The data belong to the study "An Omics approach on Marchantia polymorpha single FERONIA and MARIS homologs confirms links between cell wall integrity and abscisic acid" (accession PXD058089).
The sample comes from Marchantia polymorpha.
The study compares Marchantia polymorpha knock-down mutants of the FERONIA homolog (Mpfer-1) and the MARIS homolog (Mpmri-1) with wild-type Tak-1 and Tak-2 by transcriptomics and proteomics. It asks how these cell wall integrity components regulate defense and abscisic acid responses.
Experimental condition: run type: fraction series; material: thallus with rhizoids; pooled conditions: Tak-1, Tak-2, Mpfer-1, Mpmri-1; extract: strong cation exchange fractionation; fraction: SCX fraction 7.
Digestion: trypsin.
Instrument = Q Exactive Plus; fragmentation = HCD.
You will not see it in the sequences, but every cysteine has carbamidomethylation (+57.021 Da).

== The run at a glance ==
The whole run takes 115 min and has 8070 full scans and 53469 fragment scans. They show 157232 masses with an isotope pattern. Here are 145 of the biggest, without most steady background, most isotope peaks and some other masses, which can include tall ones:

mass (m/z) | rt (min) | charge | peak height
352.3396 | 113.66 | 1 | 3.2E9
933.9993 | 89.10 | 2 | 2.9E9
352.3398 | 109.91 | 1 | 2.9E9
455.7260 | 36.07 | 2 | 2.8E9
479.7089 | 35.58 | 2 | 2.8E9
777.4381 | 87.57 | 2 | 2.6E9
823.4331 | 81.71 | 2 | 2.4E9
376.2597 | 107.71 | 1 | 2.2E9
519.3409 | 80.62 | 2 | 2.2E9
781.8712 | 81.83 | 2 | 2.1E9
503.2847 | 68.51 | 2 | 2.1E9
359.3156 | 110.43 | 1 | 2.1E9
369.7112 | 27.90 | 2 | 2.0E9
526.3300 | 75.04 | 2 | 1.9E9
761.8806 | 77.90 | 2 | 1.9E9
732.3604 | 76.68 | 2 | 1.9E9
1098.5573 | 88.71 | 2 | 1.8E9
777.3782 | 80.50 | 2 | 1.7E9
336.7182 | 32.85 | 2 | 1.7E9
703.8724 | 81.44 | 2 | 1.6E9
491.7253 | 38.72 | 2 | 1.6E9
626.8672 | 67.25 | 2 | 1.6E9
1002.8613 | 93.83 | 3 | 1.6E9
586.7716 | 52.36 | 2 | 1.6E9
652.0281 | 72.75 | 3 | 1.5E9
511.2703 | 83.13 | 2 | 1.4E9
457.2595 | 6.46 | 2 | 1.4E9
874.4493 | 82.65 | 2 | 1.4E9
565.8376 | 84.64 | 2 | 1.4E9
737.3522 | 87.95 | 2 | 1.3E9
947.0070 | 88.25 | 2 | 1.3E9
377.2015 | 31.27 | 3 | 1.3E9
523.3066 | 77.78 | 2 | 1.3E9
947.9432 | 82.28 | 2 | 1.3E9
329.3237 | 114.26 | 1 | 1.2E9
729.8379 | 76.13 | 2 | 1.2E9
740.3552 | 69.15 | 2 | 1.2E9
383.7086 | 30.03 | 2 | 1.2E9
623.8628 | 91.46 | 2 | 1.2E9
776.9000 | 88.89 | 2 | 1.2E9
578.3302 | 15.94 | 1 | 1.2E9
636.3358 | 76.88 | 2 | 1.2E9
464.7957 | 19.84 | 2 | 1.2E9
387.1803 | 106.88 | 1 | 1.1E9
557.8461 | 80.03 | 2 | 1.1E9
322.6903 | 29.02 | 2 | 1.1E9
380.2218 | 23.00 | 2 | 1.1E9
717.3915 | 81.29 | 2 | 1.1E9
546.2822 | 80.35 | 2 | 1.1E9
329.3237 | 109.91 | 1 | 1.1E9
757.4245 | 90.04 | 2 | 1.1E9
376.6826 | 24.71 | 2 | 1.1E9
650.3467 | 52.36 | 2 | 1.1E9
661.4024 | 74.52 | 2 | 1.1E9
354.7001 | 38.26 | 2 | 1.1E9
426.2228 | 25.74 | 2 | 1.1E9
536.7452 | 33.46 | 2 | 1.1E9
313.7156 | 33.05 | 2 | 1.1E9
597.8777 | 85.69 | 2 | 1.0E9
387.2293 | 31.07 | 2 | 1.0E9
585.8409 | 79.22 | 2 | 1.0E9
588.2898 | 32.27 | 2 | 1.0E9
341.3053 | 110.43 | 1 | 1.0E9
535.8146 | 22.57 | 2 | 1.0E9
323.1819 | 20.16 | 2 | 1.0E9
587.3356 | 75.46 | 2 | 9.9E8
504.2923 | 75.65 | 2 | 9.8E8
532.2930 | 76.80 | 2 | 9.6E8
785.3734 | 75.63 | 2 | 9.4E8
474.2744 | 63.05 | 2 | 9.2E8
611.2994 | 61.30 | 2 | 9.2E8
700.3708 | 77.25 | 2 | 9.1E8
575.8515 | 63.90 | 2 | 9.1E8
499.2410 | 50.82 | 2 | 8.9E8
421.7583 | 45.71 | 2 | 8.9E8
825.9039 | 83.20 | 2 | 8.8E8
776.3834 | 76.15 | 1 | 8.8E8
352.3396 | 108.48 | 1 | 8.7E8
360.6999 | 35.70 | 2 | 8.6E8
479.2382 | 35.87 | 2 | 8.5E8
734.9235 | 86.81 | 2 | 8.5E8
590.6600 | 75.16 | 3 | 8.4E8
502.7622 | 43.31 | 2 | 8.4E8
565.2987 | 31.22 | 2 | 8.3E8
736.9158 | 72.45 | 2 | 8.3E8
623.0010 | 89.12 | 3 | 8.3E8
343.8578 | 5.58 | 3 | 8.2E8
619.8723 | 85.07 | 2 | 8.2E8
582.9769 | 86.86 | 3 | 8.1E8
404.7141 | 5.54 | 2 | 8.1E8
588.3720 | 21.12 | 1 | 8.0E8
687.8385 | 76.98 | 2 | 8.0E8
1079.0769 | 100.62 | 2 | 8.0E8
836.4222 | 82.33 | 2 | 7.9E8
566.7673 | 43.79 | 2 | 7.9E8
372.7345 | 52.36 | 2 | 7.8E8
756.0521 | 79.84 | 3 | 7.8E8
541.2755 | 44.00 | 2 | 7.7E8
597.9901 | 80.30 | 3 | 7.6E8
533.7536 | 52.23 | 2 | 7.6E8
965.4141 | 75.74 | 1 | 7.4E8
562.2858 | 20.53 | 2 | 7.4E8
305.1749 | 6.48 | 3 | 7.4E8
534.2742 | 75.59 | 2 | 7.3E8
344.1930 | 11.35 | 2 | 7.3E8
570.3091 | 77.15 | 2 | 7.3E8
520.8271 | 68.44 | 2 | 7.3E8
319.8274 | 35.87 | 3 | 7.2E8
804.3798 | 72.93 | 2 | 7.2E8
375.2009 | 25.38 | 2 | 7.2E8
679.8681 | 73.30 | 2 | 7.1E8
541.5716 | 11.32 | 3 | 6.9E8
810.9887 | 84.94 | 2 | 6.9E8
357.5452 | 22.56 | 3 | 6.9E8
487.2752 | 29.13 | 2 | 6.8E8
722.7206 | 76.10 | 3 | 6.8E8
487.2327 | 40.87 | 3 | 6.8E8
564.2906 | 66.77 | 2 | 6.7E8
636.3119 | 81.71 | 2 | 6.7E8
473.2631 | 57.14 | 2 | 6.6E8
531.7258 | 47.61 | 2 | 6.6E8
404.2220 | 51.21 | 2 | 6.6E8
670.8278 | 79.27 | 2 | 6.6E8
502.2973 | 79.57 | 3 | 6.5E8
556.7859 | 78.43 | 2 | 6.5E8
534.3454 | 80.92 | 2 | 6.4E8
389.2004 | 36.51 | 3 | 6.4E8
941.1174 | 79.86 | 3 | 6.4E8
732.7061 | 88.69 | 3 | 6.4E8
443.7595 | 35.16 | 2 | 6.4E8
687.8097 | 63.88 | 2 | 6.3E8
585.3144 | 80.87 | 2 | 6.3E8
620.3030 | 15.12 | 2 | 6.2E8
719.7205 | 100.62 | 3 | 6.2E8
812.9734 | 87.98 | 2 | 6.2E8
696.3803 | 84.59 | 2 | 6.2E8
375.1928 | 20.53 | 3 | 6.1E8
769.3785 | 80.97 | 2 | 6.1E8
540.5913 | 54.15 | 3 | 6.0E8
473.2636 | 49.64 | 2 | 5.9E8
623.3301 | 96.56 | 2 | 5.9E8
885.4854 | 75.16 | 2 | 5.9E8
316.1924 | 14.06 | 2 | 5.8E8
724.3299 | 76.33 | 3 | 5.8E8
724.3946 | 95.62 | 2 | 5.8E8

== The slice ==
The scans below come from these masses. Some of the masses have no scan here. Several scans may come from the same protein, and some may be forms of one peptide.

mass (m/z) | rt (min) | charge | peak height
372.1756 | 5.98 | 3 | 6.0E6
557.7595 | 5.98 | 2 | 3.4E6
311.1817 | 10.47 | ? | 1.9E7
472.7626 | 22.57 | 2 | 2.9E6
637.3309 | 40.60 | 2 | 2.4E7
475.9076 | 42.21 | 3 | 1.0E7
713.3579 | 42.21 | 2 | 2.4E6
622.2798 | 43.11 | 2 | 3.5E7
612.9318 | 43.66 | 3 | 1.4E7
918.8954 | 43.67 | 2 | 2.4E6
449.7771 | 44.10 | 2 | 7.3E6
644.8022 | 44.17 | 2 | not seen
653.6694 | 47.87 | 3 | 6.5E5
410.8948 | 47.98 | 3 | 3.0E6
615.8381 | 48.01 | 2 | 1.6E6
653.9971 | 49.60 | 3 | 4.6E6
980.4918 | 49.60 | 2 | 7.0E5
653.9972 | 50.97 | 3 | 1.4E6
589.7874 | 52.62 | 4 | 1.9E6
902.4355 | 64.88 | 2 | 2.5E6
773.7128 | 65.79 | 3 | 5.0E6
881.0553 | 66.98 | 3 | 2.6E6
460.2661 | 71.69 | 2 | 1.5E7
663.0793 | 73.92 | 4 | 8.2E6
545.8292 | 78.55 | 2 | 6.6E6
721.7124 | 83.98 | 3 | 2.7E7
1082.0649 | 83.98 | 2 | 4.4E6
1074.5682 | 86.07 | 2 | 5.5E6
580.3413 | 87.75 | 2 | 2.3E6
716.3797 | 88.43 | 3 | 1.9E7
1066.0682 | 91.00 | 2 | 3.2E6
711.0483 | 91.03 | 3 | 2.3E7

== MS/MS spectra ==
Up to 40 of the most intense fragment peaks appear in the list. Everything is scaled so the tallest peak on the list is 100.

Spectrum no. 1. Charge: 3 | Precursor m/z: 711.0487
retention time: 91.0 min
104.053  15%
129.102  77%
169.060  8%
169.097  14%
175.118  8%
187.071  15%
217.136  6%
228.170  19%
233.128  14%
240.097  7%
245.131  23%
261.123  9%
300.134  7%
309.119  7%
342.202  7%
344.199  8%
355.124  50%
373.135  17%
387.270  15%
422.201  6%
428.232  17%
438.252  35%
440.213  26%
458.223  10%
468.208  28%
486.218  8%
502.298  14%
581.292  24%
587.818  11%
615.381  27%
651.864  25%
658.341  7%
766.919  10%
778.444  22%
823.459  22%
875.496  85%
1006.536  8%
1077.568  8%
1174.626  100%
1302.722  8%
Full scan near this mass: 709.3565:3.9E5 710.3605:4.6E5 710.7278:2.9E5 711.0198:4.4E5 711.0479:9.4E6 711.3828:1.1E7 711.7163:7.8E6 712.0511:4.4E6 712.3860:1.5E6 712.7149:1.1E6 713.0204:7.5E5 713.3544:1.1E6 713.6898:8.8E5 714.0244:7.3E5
Suggested sequence: EGADILMVKPAMPYLDVIR
Certainty: 0.99
From: Delta-aminolevulinic acid dehydratase (AXG93_2960s1030, A0A176W9Z2)
Interpreted peaks: M immonium 104.053, b2-18 169.060, int. PA 169.097, y1 175.118, b2 187.071, int. LM-28 217.136, int. VK 228.170, int. PY-28 233.128, b3-18 240.097, int. LM 245.131, int. PY 261.123, int. PAM 300.134, int. DIL 342.202, int. LMV 344.199, b4-18 355.124, b4 373.135, y3 387.270, int. KPAM 428.232, y7(2+) 438.252, a5 458.223, b5-18 468.208, b5 486.218, y4 502.298, b6-18 581.292, y10(2+) 587.818, y5 615.381, y11(2+) 651.864, y13(2+) 766.919, y6 778.444, y14(2+) 823.459, y7 875.496, y8 1006.536, y9 1077.568, y10 1174.626, y11 1302.722

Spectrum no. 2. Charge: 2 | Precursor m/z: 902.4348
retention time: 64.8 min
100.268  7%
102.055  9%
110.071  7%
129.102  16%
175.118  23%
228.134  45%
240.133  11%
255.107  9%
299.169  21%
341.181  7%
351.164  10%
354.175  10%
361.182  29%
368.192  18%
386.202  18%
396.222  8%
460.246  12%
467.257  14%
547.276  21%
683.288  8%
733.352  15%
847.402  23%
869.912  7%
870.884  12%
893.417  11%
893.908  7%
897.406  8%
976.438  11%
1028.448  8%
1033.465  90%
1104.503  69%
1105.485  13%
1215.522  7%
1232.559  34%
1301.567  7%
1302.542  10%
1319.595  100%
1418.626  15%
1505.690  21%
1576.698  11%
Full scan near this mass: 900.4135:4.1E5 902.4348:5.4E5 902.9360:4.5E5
Suggested sequence: LNASVSQAGENWSVGER
Certainty: 0.99
From: Uncharacterized protein (Mp_7g13400, A0AAF6BZ56)
Interpreted peaks: E immonium 102.055, y1 175.118, b2 228.134, b3 299.169, y3 361.182, b4-18 368.192, b4 386.202, y4 460.246, b5-18 467.257, y5 547.276, y6 733.352, y7 847.402, precursor-18(2+) 893.417, precursor-17(2+) 893.908, y8 976.438, y9 1033.465, y10 1104.503, y11-17 1215.522, y11 1232.559, y12-18 1301.567, y12 1319.595, y14 1505.690

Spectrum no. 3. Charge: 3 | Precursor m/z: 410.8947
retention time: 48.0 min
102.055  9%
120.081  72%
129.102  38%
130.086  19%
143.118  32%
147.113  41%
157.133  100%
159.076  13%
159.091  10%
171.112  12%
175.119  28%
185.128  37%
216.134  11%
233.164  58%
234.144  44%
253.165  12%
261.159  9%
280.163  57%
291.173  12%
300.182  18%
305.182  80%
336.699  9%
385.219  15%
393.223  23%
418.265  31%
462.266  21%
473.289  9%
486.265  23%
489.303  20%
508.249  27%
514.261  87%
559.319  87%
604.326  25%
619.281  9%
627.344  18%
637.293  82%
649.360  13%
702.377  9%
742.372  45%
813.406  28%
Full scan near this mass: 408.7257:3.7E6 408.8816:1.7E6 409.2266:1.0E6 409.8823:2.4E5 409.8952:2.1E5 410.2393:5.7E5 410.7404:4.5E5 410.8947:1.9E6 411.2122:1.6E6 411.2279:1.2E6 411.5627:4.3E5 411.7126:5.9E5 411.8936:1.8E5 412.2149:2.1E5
Suggested sequence: IRDELDAIASK
Certainty: 0.99
From: Nucleoporin Nup133/Nup155-like N-terminal domain-containing protein (AXG93_4031s1120, A0A176WFD6)
Interpreted peaks: E immonium 102.055, y1-18 129.102, y1-17 130.086, y1 147.113, y2-18 216.134, y2 234.144, b2-17 253.165, y3 305.182, b3 385.219, y4 418.265, a4 486.265, y5 489.303, b4 514.261, y6 604.326, b5 627.344, b6 742.372, b7 813.406

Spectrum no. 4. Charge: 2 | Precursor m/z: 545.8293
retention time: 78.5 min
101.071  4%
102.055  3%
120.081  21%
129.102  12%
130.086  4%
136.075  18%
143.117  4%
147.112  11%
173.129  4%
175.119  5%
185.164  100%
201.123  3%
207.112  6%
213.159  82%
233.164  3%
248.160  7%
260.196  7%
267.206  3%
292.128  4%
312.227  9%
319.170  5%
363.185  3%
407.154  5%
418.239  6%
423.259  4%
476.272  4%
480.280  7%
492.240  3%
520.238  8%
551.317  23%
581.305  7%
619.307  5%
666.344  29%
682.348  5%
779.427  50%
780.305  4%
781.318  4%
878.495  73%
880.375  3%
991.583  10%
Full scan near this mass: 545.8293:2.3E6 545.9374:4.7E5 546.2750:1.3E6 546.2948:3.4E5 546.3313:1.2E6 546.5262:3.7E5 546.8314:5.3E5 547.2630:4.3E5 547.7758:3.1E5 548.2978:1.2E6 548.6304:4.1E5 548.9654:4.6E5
Suggested sequence: VLVLDAGYLK
Certainty: 0.99
From: Uncharacterized protein (Mp_7g13400, A0AAF6BZ56)
Interpreted peaks: y1-18 129.102, y1-17 130.086, Y immonium 136.075, y1 147.112, a2 185.164, b2 213.159, y2 260.196, int. AGY 292.128, b3 312.227, int. DAGY 407.154, y3 423.259, y4 480.280, y5 551.317, y6 666.344, y7 779.427, y8 878.495, y9 991.583

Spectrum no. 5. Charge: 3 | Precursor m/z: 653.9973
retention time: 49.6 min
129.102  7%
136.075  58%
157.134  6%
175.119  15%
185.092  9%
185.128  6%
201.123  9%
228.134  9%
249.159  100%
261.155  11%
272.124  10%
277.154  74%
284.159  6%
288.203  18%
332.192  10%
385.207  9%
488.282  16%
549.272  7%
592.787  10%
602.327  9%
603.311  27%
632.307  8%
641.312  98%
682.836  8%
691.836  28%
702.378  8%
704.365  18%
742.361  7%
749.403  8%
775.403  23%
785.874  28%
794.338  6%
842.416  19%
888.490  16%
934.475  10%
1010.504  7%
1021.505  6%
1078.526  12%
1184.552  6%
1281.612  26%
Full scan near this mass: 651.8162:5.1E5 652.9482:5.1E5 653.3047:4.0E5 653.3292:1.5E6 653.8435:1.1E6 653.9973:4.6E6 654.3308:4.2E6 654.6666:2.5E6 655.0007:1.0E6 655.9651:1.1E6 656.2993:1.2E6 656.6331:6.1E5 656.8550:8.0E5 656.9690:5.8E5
Suggested sequence: IYLSTTPSSGGGHVN[Deamidated]GVAGGK
Certainty: 0.98
From: Nucleoporin Nup133/Nup155-like N-terminal domain-containing protein (AXG93_4031s1120, A0A176WFD6)
Interpreted peaks: y1-18 129.102, Y immonium 136.075, int. PS 185.092, int. LS 201.123, int. GVA 228.134, a2 249.159, y3 261.155, int. PSS 272.124, b2 277.154, y4 332.192, y6 488.282, y13(2+) 549.272, y14(2+) 592.787, y7 603.311, y15-18(2+) 632.307, y15(2+) 641.312, y16-18(2+) 682.836, y16(2+) 691.836, y8 702.378, y17(2+) 742.361, y18(2+) 785.874, y19(2+) 842.416, y12 1010.504, y14 1184.552, y15 1281.612

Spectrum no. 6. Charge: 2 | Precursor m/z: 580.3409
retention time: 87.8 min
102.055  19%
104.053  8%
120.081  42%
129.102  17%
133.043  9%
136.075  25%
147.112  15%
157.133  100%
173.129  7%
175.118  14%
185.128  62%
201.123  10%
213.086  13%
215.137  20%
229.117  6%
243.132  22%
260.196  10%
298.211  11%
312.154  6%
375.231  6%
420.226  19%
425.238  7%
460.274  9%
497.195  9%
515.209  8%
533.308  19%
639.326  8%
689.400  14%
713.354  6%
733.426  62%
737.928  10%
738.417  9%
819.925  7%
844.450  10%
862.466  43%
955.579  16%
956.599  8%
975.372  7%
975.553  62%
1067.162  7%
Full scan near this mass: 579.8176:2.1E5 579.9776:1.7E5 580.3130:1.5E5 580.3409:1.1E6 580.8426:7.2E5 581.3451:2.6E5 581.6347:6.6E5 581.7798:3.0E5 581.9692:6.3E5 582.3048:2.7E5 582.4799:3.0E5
Suggested sequence: AILESLLCIK
Certainty: 0.99
From: Delta-aminolevulinic acid dehydratase (AXG93_2960s1030, A0A176W9Z2)
Interpreted peaks: E immonium 102.055, y1-18 129.102, C(cam) immonium 133.043, y1 147.112, a2 157.133, int. SL-28 173.129, b2 185.128, int. SL 201.123, int. LE-28 215.137, int. LE 243.132, y2 260.196, b3 298.211, y3 420.226, y4 533.308, y6 733.426, y7-18 844.450, y7 862.466, y8 975.553

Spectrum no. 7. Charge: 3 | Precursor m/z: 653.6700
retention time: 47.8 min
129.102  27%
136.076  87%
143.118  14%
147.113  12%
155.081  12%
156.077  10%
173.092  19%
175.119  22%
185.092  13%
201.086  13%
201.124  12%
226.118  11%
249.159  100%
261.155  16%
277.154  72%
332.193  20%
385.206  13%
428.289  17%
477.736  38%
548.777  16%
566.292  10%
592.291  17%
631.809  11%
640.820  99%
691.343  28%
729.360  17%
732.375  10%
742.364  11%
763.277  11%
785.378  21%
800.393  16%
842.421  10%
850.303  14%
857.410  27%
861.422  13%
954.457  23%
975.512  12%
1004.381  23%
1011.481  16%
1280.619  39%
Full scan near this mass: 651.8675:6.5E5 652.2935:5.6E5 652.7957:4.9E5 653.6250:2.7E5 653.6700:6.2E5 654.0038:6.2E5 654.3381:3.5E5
Relative to scan 5, the neutral mass is about 0.98 Da lighter. The peaks in common include that scan's b2, y3 and y4. Shifted by that mass, divided by the ion's charge: scan 5's y13(2+) to 548.777, y14(2+) to 592.291, y15 to 1280.619, y15(2+) to 640.820, y16(2+) to 691.343.
Suggested sequence: IYLSTTPSSGGGHVNGVAGGK
Certainty: 0.90
From: Nucleoporin Nup133/Nup155-like N-terminal domain-containing protein (AXG93_4031s1120, A0A176WFD6)
Interpreted peaks: y1-18 129.102, Y immonium 136.076, y1 147.113, int. PS 185.092, int. LS 201.124, a2 249.159, y3 261.155, b2 277.154, y4 332.193, y13(2+) 548.777, y14(2+) 592.291, y15-18(2+) 631.809, y15(2+) 640.820, y16(2+) 691.343, y18(2+) 785.378, y15 1280.619
Probable co-eluting peptide: SSDDRSDSPGPGAYEVYR (3+, m/z 653.29): y1 175.119, y4 566.292, y6 800.393, y7 857.410, y9 1011.481

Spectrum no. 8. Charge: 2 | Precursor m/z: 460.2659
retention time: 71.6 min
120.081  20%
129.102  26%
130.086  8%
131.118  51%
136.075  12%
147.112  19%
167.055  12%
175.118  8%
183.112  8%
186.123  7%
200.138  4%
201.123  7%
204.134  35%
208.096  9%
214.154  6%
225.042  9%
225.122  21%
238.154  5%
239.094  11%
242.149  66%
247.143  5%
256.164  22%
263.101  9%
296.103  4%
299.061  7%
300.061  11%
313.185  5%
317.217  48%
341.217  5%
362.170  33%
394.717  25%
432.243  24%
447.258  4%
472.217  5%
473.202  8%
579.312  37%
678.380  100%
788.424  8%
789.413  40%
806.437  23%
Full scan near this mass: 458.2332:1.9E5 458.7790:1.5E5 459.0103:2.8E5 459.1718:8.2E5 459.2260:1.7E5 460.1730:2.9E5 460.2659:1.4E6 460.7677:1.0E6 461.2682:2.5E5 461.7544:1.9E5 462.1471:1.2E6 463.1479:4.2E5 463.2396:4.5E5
Suggested sequence: IQVFDLGK
Certainty: 0.99
From: Nucleoporin Nup133/Nup155-like N-terminal domain-containing protein (AXG93_4031s1120, A0A176WFD6)
Interpreted peaks: F immonium 120.081, y1-18 129.102, y1-17 130.086, y1 147.112, y2-18 186.123, y2 204.134, a2 214.154, b2-17 225.122, b2 242.149, int. VF 247.143, int. FD 263.101, y3 317.217, b3 341.217, int. VFD 362.170, y7-18(2+) 394.717, y4 432.243, y5 579.312, y6 678.380, y7-18 788.424, y7-17 789.413, y7 806.437

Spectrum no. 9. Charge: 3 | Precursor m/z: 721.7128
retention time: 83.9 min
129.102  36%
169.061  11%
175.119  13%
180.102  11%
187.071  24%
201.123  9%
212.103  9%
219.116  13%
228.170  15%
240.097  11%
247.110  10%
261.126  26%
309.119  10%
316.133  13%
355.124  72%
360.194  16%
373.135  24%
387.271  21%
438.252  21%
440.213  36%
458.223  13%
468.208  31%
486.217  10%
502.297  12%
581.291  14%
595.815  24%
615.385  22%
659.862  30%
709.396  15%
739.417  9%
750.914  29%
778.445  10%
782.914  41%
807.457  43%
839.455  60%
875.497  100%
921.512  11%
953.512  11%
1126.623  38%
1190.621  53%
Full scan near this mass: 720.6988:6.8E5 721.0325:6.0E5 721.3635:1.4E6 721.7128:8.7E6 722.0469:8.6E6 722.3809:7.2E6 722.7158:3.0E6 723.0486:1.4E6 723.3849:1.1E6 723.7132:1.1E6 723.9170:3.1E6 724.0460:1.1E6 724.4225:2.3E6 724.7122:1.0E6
Against scan 1, the neutral mass is about 31.99 Da heavier. Recurring here: that scan's b5, y1, y3, y4, y5, y6, y7 and y7(2+). Shifted by that mass, divided by the ion's charge: that scan's y13(2+) to 782.914, y14(2+) to 839.455.
Suggested sequence: EGADILM[Oxidation]VKPAM[Oxidation]PYLDVIR
Certainty: 0.99
From: Delta-aminolevulinic acid dehydratase (AXG93_2960s1030, A0A176W9Z2)
Interpreted peaks: b2-18 169.061, y1 175.119, b2 187.071, int. M[Oxidation]V-28 219.116, int. VK 228.170, b3-18 240.097, int. M[Oxidation]V 247.110, int. LM[Oxidation] 261.126, int. PAM[Oxidation] 316.133, b4-18 355.124, int. LM[Oxidation]V 360.194, b4 373.135, y3 387.271, y7(2+) 438.252, a5 458.223, b5-18 468.208, b5 486.217, y4 502.297, b6-18 581.291, y10(2+) 595.815, y5 615.385, y11(2+) 659.862, y12(2+) 709.396, y13-64(2+) 750.914, y6 778.445, y13(2+) 782.914, y14-64(2+) 807.457, y14(2+) 839.455, y7 875.497, y16-64(2+) 921.512, y16(2+) 953.512, y10-64 1126.623, y10 1190.621

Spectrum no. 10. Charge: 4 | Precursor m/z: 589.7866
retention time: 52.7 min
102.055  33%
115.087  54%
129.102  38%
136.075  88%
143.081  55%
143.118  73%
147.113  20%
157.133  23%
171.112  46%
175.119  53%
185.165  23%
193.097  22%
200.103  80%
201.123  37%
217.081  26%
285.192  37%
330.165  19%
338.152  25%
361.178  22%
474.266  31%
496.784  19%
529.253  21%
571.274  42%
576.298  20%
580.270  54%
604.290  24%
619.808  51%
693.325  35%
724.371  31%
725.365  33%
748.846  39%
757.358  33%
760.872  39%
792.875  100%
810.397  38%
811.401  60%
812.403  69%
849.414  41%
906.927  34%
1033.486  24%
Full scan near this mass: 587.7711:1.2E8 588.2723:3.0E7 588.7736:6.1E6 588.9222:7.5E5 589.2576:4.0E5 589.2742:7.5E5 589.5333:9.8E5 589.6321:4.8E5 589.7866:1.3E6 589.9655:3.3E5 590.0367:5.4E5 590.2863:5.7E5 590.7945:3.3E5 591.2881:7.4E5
Suggested sequence: AAGLETDLAQM[Oxidation]PHGDKTEIGER isolated at M+1
Certainty: 0.99
From: Uncharacterized protein (Mp_7g13400, A0AAF6BZ56)
Interpreted peaks: E immonium 102.055, a2 115.087, b2 143.081, int. GL-28 143.118, int. GL 171.112, y1 175.119, b3 200.103, int. TD 217.081, int. TDL 330.165, y3 361.178, y4 474.266, y11(2+) 619.808, y12(2+) 693.325, y13-17(2+) 748.846, y13(2+) 757.358, y14-64(2+) 760.872, y14(2+) 792.875, y15(2+) 849.414, y16(2+) 906.927

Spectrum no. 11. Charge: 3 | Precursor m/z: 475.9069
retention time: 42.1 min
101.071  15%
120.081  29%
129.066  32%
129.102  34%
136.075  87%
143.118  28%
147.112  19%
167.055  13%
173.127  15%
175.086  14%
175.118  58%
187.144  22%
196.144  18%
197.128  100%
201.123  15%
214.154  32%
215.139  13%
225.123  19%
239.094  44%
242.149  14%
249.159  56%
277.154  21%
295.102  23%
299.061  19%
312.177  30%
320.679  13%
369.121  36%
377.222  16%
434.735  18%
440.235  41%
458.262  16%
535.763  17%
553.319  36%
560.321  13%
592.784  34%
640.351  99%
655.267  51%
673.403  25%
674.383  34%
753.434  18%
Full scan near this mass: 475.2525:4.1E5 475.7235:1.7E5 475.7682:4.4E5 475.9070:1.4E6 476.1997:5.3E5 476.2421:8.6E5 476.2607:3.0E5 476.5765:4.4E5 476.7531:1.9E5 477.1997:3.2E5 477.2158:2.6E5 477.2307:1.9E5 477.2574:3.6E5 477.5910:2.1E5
Suggested sequence: QIGGSDDLSLQHR
Certainty: 0.99
From: Nucleoporin Nup133/Nup155-like N-terminal domain-containing protein (AXG93_4031s1120, A0A176WFD6)
Interpreted peaks: a1 101.071, int. LS-28 173.127, y1 175.118, int. LS 201.123, a2 214.154, b2-17 225.123, b2 242.149, y2 312.177, y5(2+) 320.679, y6(2+) 377.222, y7(2+) 434.735, y3 440.235, y9(2+) 535.763, y4 553.319, y11(2+) 592.784, y5 640.351, b7-18 655.267, y6 753.434

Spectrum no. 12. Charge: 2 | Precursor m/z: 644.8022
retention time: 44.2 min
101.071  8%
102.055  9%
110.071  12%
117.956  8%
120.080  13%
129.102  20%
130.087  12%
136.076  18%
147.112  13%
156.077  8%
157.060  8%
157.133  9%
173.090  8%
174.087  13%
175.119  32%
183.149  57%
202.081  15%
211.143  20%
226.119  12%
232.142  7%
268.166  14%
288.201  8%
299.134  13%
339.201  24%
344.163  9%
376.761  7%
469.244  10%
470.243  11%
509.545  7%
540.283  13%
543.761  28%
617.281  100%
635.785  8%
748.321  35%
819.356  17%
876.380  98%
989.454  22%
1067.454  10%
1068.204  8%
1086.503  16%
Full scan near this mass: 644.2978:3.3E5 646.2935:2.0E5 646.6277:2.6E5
Suggested sequence: NSPIGAMPGCQR isolated at M+1
Certainty: 0.99
From: Delta-aminolevulinic acid dehydratase (AXG93_2960s1030, A0A176W9Z2)
Interpreted peaks: Q immonium 101.071, a2 174.087, y1 175.119, int. PI-28 183.149, b2 202.081, int. PI 211.143, int. PIG 268.166, b3 299.134, int. PIGA 339.201, b5 469.244, int. PIGAM 470.243, b6 540.283, y10(2+) 543.761, y5 617.281, precursor-17(2+) 635.785, y6 748.321, y7 819.356, y8 876.380, y9 989.454, y10 1086.503

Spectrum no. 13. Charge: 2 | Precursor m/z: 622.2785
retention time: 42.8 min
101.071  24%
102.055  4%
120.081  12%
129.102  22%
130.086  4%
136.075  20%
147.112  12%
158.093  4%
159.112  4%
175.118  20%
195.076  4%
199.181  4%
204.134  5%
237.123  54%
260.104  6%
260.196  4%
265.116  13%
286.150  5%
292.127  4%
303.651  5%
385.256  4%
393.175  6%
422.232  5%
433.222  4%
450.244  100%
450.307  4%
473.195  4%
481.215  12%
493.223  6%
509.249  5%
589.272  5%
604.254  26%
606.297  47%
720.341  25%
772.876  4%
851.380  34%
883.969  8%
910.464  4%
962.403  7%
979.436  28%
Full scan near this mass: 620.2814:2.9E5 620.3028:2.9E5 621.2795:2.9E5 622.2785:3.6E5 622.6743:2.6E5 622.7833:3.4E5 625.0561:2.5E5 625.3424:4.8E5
Suggested sequence: TYQMNPGNYR
Certainty: 0.99
From: Delta-aminolevulinic acid dehydratase (AXG93_2960s1030, A0A176W9Z2)
Interpreted peaks: Q immonium 101.071, Y immonium 136.075, y1-17 158.093, y1 175.118, a2 237.123, int. QM 260.104, b2 265.116, int. YQ 292.127, y5(2+) 303.651, b3 393.175, y4 509.249, y5-17 589.272, y5 606.297, y6 720.341, y7 851.380, y8-17 962.403, y8 979.436

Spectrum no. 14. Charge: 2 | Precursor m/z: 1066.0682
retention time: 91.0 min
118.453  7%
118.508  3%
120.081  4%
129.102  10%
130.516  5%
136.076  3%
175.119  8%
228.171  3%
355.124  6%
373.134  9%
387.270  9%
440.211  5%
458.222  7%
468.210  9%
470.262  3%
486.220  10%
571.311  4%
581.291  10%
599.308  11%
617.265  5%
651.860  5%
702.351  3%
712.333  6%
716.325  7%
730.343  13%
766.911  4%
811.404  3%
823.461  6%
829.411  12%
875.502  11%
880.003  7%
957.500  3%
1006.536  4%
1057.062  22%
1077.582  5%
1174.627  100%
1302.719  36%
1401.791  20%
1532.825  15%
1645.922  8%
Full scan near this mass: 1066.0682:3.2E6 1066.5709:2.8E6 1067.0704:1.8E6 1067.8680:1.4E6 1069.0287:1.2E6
Same neutral mass as scan 1, in a different charge state and at about the same time. Recurring here: that scan's y7, y8, y9, y10, y11, y11(2+), y13(2+) and y14(2+).
Suggested sequence: EGADILMVKPAMPYLDVIR
Certainty: 0.99
From: Delta-aminolevulinic acid dehydratase (AXG93_2960s1030, A0A176W9Z2)
Interpreted peaks: Y immonium 136.076, y1 175.119, int. VK 228.171, b4-18 355.124, b4 373.134, y3 387.270, a5 458.222, b5-18 468.210, b5 486.220, a6 571.311, b6-18 581.291, b6 599.308, y11(2+) 651.860, a7 702.351, b7-18 712.333, b7 730.343, y13(2+) 766.911, b8-18 811.404, y14(2+) 823.461, b8 829.411, y7 875.502, y15(2+) 880.003, b9 957.500, y8 1006.536, precursor-18(2+) 1057.062, y9 1077.582, y10 1174.627, y11 1302.719, y12 1401.791, y13 1532.825, y14 1645.922

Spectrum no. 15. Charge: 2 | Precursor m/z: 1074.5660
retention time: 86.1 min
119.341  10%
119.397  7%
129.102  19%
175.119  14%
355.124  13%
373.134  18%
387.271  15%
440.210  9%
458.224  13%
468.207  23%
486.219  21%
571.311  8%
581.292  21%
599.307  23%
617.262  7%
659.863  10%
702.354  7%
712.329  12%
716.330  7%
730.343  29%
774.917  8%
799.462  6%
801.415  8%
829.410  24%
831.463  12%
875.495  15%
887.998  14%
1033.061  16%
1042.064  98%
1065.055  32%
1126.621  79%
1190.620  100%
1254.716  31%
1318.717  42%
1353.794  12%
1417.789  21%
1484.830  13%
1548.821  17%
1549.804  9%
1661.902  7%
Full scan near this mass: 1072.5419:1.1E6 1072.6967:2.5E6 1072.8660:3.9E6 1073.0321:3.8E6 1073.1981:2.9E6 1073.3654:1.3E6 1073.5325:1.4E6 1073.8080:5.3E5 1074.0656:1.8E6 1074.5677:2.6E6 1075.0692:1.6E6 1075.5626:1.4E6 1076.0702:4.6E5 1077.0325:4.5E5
Suggested sequence: EGADILMVKPAM[Oxidation]PYLDVIR isolated at M+1
Certainty: 0.98
From: Delta-aminolevulinic acid dehydratase (AXG93_2960s1030, A0A176W9Z2)
Interpreted peaks: y1 175.119, b4-18 355.124, b4 373.134, y3 387.271, a5 458.224, b5-18 468.207, b5 486.219, a6 571.311, b6-18 581.292, b6 599.307, y11(2+) 659.863, b7-18 712.329, b7 730.343, y13(2+) 774.917, y14-64(2+) 799.462, a8 801.415, b8 829.410, y14(2+) 831.463, y7 875.495, y15(2+) 887.998, precursor-64(2+) 1042.064, precursor-18(2+) 1065.055, y10-64 1126.621, y10 1190.620, y11-64 1254.716, y11 1318.717, y12-64 1353.794, y12 1417.789, y13-64 1484.830, y13 1548.821, y14 1661.902

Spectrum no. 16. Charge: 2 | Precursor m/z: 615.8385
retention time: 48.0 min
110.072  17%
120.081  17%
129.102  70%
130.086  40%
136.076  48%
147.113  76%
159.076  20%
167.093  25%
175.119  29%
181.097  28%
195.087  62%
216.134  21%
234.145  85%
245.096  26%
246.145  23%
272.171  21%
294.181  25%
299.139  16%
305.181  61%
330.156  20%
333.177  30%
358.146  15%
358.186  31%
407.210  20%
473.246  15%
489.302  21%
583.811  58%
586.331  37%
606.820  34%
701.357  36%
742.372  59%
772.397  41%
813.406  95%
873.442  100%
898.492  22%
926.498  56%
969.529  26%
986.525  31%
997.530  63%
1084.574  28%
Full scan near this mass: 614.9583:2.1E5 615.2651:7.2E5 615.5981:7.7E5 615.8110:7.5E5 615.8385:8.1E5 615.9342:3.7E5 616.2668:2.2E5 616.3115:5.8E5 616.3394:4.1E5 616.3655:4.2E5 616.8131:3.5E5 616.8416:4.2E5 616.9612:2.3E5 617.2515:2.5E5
Same neutral mass as scan 3, at another charge and at about the same time. The peaks in common include scan 3's b6, b7, y1, y2, y3 and y5.
Suggested sequence: IRDELDAIASK
Certainty: 0.99
From: Nucleoporin Nup133/Nup155-like N-terminal domain-containing protein (AXG93_4031s1120, A0A176WFD6)
Interpreted peaks: y1-18 129.102, y1-17 130.086, y1 147.113, int. AS 159.076, y2-18 216.134, y2 234.145, y3 305.181, b7(2+) 407.210, y5 489.302, b6 742.372, b7 813.406, a8 898.492, b8 926.498, a9 969.529, b9 997.530
Probable co-eluting peptide: M[Oxidation]PITADLSNPR (2+, m/z 615.81): y1 175.119, b2 245.096, y2 272.171, y4 473.246, y5 586.331, y6 701.357, y7 772.397, y8 873.442, y9 986.525

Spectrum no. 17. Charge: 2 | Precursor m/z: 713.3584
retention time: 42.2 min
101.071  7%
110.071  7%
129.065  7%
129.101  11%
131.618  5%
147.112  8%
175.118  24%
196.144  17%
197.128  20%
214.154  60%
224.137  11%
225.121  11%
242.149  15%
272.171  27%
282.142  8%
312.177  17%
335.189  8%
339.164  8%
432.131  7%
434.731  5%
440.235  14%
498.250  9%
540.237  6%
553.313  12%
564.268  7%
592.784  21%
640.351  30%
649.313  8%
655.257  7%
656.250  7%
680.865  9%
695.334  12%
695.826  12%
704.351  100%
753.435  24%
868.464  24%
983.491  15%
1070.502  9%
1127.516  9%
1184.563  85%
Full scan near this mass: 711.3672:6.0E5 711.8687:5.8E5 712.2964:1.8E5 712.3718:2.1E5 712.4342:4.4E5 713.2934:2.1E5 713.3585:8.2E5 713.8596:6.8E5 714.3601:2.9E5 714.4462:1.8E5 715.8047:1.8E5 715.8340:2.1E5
Same neutral mass as scan 11, at another charge and at about the same time. Shared peaks include that scan's b2, y1, y2, y3, y5, y6, y7(2+) and y11(2+).
Suggested sequence: QIGGSDDLSLQHR
Certainty: 0.99
From: Nucleoporin Nup133/Nup155-like N-terminal domain-containing protein (AXG93_4031s1120, A0A176WFD6)
Interpreted peaks: a1 101.071, H immonium 110.071, y1 175.118, a2 214.154, b2-18 224.137, b2-17 225.121, b2 242.149, b3-17 282.142, y2 312.177, b4-17 339.164, y7(2+) 434.731, y3 440.235, b6-18 540.237, y10(2+) 564.268, y11(2+) 592.784, y5 640.351, b7-17 656.250, precursor-18(2+) 704.351, y6 753.435, y7 868.464, y8 983.491, y11 1184.563

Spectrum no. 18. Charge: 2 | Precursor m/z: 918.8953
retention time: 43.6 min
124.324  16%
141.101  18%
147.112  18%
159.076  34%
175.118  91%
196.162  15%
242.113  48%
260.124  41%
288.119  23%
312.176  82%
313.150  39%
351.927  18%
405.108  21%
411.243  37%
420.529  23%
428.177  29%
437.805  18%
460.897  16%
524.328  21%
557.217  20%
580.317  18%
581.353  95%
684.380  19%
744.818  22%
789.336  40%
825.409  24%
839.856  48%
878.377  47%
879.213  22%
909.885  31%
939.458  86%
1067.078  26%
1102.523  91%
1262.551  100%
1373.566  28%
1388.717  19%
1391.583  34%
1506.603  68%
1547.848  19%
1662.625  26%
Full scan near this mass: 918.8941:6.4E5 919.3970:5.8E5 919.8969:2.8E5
Suggested sequence: SATADECYNEDGLVHR
Certainty: 0.99
From: Delta-aminolevulinic acid dehydratase (AXG93_2960s1030, A0A176W9Z2)
Interpreted peaks: b2 159.076, y1 175.118, b3-18 242.113, b3 260.124, int. TAD 288.119, y2 312.176, b4-18 313.150, int. DEC 405.108, y3 411.243, b5-18 428.177, y4 524.328, b6-18 557.217, y5 581.353, y12-18(2+) 744.818, y13(2+) 789.336, y7 825.409, y14(2+) 839.856, precursor-18(2+) 909.885, y8 939.458, y9 1102.523, y10 1262.551, y11 1391.583, y12 1506.603

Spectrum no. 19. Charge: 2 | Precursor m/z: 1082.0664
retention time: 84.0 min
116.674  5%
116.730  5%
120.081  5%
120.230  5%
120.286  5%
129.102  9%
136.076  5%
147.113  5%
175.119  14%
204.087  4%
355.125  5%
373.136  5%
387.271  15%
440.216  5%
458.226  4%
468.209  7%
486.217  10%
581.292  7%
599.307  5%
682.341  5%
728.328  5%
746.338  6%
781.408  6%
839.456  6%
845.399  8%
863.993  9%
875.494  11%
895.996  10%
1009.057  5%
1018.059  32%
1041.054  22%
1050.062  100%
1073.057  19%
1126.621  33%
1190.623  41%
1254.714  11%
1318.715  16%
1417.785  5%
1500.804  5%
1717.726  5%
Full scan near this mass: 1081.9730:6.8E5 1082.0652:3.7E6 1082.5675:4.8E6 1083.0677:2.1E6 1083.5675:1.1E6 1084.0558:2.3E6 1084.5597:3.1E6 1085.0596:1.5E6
The same neutral mass as scan 9, at another charge and at about the same time. Recurring here: that scan's b4, b5, y1, y3, y7, y10 and y14(2+).
Suggested sequence: EGADILM[Oxidation]VKPAM[Oxidation]PYLDVIR
Certainty: 0.99
From: Delta-aminolevulinic acid dehydratase (AXG93_2960s1030, A0A176W9Z2)
Interpreted peaks: Y immonium 136.076, y1 175.119, b4-18 355.125, b4 373.136, y3 387.271, a5 458.226, b5-18 468.209, b5 486.217, b6-18 581.292, b6 599.307, b7-64 682.341, b7-18 728.328, b7 746.338, b8-64 781.408, y14(2+) 839.456, b8 845.399, y15-64(2+) 863.993, y7 875.494, y15(2+) 895.996, precursor-64(2+) 1050.062, precursor-18(2+) 1073.057, y10-64 1126.621, y10 1190.623, y11-64 1254.714, y11 1318.715, y12 1417.785

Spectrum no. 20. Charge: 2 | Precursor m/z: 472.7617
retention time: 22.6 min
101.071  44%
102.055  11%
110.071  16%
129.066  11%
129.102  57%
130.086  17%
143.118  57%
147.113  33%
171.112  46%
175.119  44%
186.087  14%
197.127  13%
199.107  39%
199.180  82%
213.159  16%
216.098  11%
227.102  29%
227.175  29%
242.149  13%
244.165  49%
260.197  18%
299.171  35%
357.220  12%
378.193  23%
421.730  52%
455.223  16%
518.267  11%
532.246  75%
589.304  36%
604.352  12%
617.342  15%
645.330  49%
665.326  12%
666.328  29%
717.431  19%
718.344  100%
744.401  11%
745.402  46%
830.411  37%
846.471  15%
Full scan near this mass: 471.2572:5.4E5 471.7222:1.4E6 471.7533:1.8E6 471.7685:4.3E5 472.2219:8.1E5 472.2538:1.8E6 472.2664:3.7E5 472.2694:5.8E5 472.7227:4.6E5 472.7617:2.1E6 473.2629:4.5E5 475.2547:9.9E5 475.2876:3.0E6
Suggested sequence: LLEANTQR
Certainty: 0.95
From: Nucleoporin Nup133/Nup155-like N-terminal domain-containing protein (AXG93_4031s1120, A0A176WFD6)
Interpreted peaks: Q immonium 101.071, E immonium 102.055, y1 175.119, a2 199.180, b2 227.175, y4 518.267, y5 589.304, y6 718.344

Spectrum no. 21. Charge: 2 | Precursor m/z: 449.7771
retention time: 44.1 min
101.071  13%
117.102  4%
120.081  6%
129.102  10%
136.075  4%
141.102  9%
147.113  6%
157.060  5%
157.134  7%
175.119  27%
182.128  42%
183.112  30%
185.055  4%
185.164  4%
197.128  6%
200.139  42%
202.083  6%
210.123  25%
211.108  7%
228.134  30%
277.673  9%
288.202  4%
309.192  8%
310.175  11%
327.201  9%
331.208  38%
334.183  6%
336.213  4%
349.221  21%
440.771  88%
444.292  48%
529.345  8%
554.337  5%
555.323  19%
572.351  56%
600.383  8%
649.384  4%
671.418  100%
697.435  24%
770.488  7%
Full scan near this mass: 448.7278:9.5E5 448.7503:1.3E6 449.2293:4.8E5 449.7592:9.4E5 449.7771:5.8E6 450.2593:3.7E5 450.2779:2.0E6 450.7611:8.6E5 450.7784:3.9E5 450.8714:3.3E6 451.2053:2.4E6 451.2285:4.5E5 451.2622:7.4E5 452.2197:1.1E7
Suggested sequence: QVVQLGVR
Certainty: 0.99
From: Nucleoporin Nup133/Nup155-like N-terminal domain-containing protein (AXG93_4031s1120, A0A176WFD6)
Interpreted peaks: a1 101.071, y1 175.119, a2 200.139, b2-18 210.123, b2-17 211.108, b2 228.134, b3-18 309.192, b3-17 310.175, b3 327.201, y3 331.208, y6(2+) 336.213, precursor-18(2+) 440.771, y4 444.292, y5-17 555.323, y5 572.351, y6 671.418, y7 770.488

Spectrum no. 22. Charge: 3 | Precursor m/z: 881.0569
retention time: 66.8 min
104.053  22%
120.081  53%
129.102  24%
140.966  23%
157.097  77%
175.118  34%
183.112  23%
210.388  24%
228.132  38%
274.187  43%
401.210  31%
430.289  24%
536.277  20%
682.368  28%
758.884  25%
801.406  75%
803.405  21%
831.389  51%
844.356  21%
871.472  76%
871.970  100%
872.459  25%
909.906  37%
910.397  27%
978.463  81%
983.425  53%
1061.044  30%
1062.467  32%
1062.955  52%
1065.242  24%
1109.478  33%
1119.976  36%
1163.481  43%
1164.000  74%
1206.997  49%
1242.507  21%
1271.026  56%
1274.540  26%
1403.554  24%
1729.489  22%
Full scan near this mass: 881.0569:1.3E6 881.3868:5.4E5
Suggested sequence: no peptide assigned

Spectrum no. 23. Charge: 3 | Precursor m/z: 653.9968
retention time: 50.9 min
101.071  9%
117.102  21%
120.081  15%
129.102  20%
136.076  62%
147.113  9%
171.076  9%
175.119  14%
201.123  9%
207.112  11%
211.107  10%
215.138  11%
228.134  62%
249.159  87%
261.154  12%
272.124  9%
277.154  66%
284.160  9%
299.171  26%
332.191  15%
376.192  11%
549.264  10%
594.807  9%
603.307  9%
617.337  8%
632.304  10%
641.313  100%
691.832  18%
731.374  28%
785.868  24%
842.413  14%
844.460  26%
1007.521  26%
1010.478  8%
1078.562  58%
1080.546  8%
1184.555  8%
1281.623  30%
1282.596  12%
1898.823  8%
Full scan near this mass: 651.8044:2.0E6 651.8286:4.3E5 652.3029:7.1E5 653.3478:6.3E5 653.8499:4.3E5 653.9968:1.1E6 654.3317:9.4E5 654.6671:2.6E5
Same precursor as scan 5. Shared peaks include that scan's y7, y13(2+), y14, y15, y15(2+), y16(2+), y18(2+) and y19(2+).
Suggested sequence: IYLSTTPSSGGGHVN[Deamidated]GVAGGK
Certainty: 0.95
From: Nucleoporin Nup133/Nup155-like N-terminal domain-containing protein (AXG93_4031s1120, A0A176WFD6)
Interpreted peaks: y1-18 129.102, Y immonium 136.076, y1 147.113, int. LS 201.123, int. GVA 228.134, a2 249.159, y3 261.154, int. PSS 272.124, b2 277.154, y4 332.191, y13(2+) 549.264, y7 603.307, y15-18(2+) 632.304, y15(2+) 641.313, y16(2+) 691.832, y18(2+) 785.868, y19(2+) 842.413, y14 1184.555, y15 1281.623

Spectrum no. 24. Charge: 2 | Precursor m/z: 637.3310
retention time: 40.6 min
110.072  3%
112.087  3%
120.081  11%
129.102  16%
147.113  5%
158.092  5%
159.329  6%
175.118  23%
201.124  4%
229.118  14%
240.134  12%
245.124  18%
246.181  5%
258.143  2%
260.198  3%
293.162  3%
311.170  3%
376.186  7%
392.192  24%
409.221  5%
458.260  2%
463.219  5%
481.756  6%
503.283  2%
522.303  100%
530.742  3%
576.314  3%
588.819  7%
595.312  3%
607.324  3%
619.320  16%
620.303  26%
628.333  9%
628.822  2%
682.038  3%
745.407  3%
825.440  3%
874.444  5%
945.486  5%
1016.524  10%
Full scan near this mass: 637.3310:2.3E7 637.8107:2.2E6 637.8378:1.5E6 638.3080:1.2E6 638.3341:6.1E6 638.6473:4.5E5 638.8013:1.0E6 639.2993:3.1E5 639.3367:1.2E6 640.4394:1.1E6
Suggested sequence: EKAAELENELK
Certainty: 0.90
From: Nucleoporin Nup133/Nup155-like N-terminal domain-containing protein (AXG93_4031s1120, A0A176WFD6)
Interpreted peaks: y1-18 129.102, y1 147.113, b2-18 240.134, b2 258.143, y2 260.198, b3-18 311.170, y4 503.283, precursor-18(2+) 628.333, precursor-17(2+) 628.822, y6 745.407, y7 874.444, y8 945.486, y9 1016.524

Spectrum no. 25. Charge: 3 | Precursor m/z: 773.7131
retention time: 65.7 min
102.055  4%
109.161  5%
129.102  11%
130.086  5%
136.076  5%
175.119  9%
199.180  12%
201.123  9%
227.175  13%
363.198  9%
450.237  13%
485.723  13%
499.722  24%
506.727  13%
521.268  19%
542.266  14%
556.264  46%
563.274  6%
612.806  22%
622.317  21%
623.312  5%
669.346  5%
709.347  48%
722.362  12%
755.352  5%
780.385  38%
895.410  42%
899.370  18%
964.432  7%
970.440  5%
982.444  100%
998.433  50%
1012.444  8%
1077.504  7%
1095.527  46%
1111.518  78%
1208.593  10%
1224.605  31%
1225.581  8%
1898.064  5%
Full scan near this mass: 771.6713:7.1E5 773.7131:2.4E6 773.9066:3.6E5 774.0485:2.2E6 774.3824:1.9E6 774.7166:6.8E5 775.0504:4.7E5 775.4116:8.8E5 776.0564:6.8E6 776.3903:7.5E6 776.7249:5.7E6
Suggested sequence: VEAAHCSSGVLILSDASTASTSR
Certainty: 0.99
From: Nucleoporin Nup133/Nup155-like N-terminal domain-containing protein (AXG93_4031s1120, A0A176WFD6)
Interpreted peaks: E immonium 102.055, y1 175.119, int. LI-28 199.180, a2 201.123, int. LI 227.175, y3 363.198, b10(2+) 499.722, y5 521.268, b11(2+) 556.264, b12(2+) 612.806, y6 622.317, b13(2+) 669.346, y7 709.347, y8 780.385, y9 895.410, b9 899.370, y10-18 964.432, a10 970.440, y10 982.444, b10 998.433, y11 1095.527, b11 1111.518, b12 1224.605

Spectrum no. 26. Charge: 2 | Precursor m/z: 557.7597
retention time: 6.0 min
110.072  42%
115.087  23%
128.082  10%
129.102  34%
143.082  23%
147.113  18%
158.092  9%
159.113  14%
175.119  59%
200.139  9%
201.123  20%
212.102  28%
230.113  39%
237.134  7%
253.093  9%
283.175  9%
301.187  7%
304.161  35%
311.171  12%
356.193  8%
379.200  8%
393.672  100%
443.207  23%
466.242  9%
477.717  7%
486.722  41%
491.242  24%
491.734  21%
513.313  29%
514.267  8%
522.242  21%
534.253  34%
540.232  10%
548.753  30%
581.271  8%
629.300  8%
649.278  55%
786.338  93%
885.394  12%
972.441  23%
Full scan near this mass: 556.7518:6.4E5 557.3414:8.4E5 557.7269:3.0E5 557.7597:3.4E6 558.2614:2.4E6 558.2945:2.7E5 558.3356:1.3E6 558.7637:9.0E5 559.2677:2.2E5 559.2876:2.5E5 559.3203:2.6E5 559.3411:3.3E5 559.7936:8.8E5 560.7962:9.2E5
Suggested sequence: AASVHDTEER
Certainty: 0.99
From: Nucleoporin Nup133/Nup155-like N-terminal domain-containing protein (AXG93_4031s1120, A0A176WFD6)
Interpreted peaks: H immonium 110.072, a2 115.087, b2 143.082, y1-17 158.092, y1 175.119, b3-18 212.102, b3 230.113, int. VH 237.134, int. HD 253.093, y2 304.161, b4-18 311.171, y6(2+) 393.672, y7(2+) 443.207, b5 466.242, y8-18(2+) 477.717, y8(2+) 486.722, y9(2+) 522.242, y4 534.253, precursor-18(2+) 548.753, b6 581.271, y5 649.278, y6 786.338, y8 972.441

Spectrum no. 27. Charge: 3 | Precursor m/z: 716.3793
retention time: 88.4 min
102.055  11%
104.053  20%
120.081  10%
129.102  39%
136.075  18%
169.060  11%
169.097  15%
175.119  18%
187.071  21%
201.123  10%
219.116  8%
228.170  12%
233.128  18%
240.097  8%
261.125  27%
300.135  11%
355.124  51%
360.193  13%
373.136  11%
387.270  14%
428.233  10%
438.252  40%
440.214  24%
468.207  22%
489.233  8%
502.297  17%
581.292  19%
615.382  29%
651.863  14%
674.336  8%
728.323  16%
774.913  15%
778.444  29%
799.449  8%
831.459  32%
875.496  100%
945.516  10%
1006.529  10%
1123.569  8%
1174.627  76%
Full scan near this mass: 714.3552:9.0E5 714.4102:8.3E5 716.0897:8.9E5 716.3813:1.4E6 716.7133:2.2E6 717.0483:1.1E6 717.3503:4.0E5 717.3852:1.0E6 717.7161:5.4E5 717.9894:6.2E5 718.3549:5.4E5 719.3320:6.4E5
Against scan 9, this peptide measures about 16.00 Da lighter. The peaks in common include scan 9's b4, y1, y3, y4, y5, y6, y7 and y7(2+). Shifted by that mass, divided by the ion's charge: that scan's y10 to 1174.627, y11(2+) to 651.863, y13(2+) to 774.913, y14(2+) to 831.459, y16(2+) to 945.516.
Suggested sequence: EGADILM[Oxidation]VKPAMPYLDVIR
Certainty: 0.99
From: Delta-aminolevulinic acid dehydratase (AXG93_2960s1030, A0A176W9Z2)
Interpreted peaks: a1 102.055, M immonium 104.053, Y immonium 136.075, b2-18 169.060, int. PA 169.097, y1 175.119, b2 187.071, int. VK 228.170, b3-18 240.097, int. LM[Oxidation] 261.125, int. PAM 300.135, b4-18 355.124, int. LM[Oxidation]V 360.193, b4 373.136, y3 387.270, int. KPAM 428.233, y7(2+) 438.252, b5-18 468.207, int. PYLD 489.233, y4 502.297, b6-18 581.292, y5 615.382, y11(2+) 651.863, b7-18 728.323, y13(2+) 774.913, y6 778.444, y14(2+) 831.459, y7 875.496, y16(2+) 945.516, y8 1006.529, b11-18 1123.569, y10 1174.627

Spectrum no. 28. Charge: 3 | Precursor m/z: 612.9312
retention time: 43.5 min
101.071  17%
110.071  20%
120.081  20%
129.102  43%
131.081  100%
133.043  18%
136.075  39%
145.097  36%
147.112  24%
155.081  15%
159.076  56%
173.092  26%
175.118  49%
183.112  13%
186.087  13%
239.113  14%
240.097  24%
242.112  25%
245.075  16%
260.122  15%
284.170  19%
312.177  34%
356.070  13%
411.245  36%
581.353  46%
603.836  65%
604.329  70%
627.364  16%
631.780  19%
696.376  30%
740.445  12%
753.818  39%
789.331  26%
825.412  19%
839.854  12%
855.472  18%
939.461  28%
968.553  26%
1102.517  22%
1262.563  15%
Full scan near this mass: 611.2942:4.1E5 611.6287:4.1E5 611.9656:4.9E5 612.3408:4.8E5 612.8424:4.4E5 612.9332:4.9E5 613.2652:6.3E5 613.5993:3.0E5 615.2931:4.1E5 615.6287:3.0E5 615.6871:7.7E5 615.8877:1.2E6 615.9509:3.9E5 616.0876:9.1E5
Same neutral mass as scan 18, in a different charge state and at about the same time. The peaks in common include scan 18's y3, y5, y7, y8, y9, y10, y13(2+) and y14(2+).
Suggested sequence: SATADECYNEDGLVHR
Certainty: 0.99
From: Delta-aminolevulinic acid dehydratase (AXG93_2960s1030, A0A176W9Z2)
Interpreted peaks: H immonium 110.071, a2 131.081, C(cam) immonium 133.043, Y immonium 136.075, int. AT-28 145.097, int. AT-18 155.081, b2 159.076, int. AT 173.092, y1 175.118, b3-18 242.112, int. DE 245.075, b3 260.122, y2 312.177, y3 411.245, y5 581.353, y10(2+) 631.780, y6 696.376, y12(2+) 753.818, y13(2+) 789.331, y7 825.412, y14(2+) 839.854, y8 939.461, y9 1102.517, y10 1262.563

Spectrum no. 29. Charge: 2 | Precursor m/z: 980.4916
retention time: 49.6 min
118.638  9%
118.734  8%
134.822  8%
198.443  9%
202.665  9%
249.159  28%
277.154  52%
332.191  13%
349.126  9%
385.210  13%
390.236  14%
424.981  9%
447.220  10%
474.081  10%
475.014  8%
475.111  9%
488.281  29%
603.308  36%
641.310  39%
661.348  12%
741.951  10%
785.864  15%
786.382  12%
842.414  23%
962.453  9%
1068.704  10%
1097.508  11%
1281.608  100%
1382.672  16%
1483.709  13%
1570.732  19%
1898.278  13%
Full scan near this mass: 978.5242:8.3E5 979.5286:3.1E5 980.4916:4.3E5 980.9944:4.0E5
The same neutral mass as scan 23, at another charge. Shared peaks include that scan's b2, y4, y7, y15, y15(2+), y18(2+) and y19(2+).
Suggested sequence: IYLSTTPSSGGGHVN[Deamidated]GVAGGK
Certainty: 0.90
From: Nucleoporin Nup133/Nup155-like N-terminal domain-containing protein (AXG93_4031s1120, A0A176WFD6)
Interpreted peaks: a2 249.159, b2 277.154, y4 332.191, b3 390.236, y6 488.281, y7 603.308, y15(2+) 641.310, b6-18 661.348, y18(2+) 785.864, y19(2+) 842.414, y15 1281.608, y16 1382.672, y17 1483.709, y18 1570.732

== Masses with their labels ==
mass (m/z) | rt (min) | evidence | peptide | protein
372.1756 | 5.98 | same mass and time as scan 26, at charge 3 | AASVHDTEER | Nucleoporin Nup133/Nup155-like N-terminal domain-containing protein (A0A176WFD6)
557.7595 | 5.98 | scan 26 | AASVHDTEER | Nucleoporin Nup133/Nup155-like N-terminal domain-containing protein (A0A176WFD6)
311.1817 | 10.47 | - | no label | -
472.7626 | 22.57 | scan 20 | LLEANTQR | Nucleoporin Nup133/Nup155-like N-terminal domain-containing protein (A0A176WFD6)
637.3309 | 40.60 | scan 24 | EKAAELENELK | Nucleoporin Nup133/Nup155-like N-terminal domain-containing protein (A0A176WFD6)
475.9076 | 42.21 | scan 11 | QIGGSDDLSLQHR | Nucleoporin Nup133/Nup155-like N-terminal domain-containing protein (A0A176WFD6)
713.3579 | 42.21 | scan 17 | QIGGSDDLSLQHR | Nucleoporin Nup133/Nup155-like N-terminal domain-containing protein (A0A176WFD6)
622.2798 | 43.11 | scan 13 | TYQMNPGNYR | Delta-aminolevulinic acid dehydratase (A0A176W9Z2)
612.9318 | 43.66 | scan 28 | SATADECYNEDGLVHR | Delta-aminolevulinic acid dehydratase (A0A176W9Z2)
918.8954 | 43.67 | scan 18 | SATADECYNEDGLVHR | Delta-aminolevulinic acid dehydratase (A0A176W9Z2)
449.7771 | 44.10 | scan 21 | QVVQLGVR | Nucleoporin Nup133/Nup155-like N-terminal domain-containing protein (A0A176WFD6)
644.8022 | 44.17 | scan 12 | NSPIGAMPGCQR isolated at M+1 | Delta-aminolevulinic acid dehydratase (A0A176W9Z2)
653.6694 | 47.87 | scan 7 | IYLSTTPSSGGGHVNGVAGGK | Nucleoporin Nup133/Nup155-like N-terminal domain-containing protein (A0A176WFD6)
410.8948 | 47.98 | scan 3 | IRDELDAIASK | Nucleoporin Nup133/Nup155-like N-terminal domain-containing protein (A0A176WFD6)
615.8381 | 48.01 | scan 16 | IRDELDAIASK | Nucleoporin Nup133/Nup155-like N-terminal domain-containing protein (A0A176WFD6)
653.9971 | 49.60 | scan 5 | IYLSTTPSSGGGHVN[Deamidated]GVAGGK | Nucleoporin Nup133/Nup155-like N-terminal domain-containing protein (A0A176WFD6)
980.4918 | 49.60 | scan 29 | IYLSTTPSSGGGHVN[Deamidated]GVAGGK | Nucleoporin Nup133/Nup155-like N-terminal domain-containing protein (A0A176WFD6)
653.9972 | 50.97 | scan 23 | IYLSTTPSSGGGHVN[Deamidated]GVAGGK | Nucleoporin Nup133/Nup155-like N-terminal domain-containing protein (A0A176WFD6)
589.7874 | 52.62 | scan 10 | AAGLETDLAQM[Oxidation]PHGDKTEIGER isolated at M+1 | Uncharacterized protein (A0AAF6BZ56)
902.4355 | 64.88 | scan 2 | LNASVSQAGENWSVGER | Uncharacterized protein (A0AAF6BZ56)
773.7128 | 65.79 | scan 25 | VEAAHCSSGVLILSDASTASTSR | Nucleoporin Nup133/Nup155-like N-terminal domain-containing protein (A0A176WFD6)
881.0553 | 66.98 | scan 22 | no label | -
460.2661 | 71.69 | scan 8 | IQVFDLGK | Nucleoporin Nup133/Nup155-like N-terminal domain-containing protein (A0A176WFD6)
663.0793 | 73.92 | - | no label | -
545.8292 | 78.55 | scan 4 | VLVLDAGYLK | Uncharacterized protein (A0AAF6BZ56)
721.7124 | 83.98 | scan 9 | EGADILM[Oxidation]VKPAM[Oxidation]PYLDVIR | Delta-aminolevulinic acid dehydratase (A0A176W9Z2)
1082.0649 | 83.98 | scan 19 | EGADILM[Oxidation]VKPAM[Oxidation]PYLDVIR | Delta-aminolevulinic acid dehydratase (A0A176W9Z2)
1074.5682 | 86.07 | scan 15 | EGADILMVKPAM[Oxidation]PYLDVIR isolated at M+1 | Delta-aminolevulinic acid dehydratase (A0A176W9Z2)
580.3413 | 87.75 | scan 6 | AILESLLCIK | Delta-aminolevulinic acid dehydratase (A0A176W9Z2)
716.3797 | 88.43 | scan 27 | EGADILM[Oxidation]VKPAMPYLDVIR | Delta-aminolevulinic acid dehydratase (A0A176W9Z2)
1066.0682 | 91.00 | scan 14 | EGADILMVKPAMPYLDVIR | Delta-aminolevulinic acid dehydratase (A0A176W9Z2)
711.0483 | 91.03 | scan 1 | EGADILMVKPAMPYLDVIR | Delta-aminolevulinic acid dehydratase (A0A176W9Z2)

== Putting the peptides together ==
- Scans 1, 6, 9, 12, 13, 14, 15, 18, 19, 27 and 28: 5 peptides of Delta-aminolevulinic acid dehydratase (AXG93_2960s1030, A0A176W9Z2). These scans cover residues 161-172, 206-221, 340-349, 361-379 and 415-424 of its 447 residues.
- Scans 2, 4 and 10: 3 peptides of Uncharacterized protein (Mp_7g13400, A0AAF6BZ56). These scans cover residues 722-743, 1368-1384 and 1446-1455 of its 1487 residues.
- Scans 3, 5, 7, 8, 11, 16, 17, 20, 21, 23, 24, 25, 26 and 29: 9 peptides of Nucleoporin Nup133/Nup155-like N-terminal domain-containing protein (AXG93_4031s1120, A0A176WFD6). These scans cover residues 277-284, 352-372, 416-438, 568-575, 923-932, 1050-1057, 1162-1174, 1223-1233 and 1269-1279 of its 1510 residues.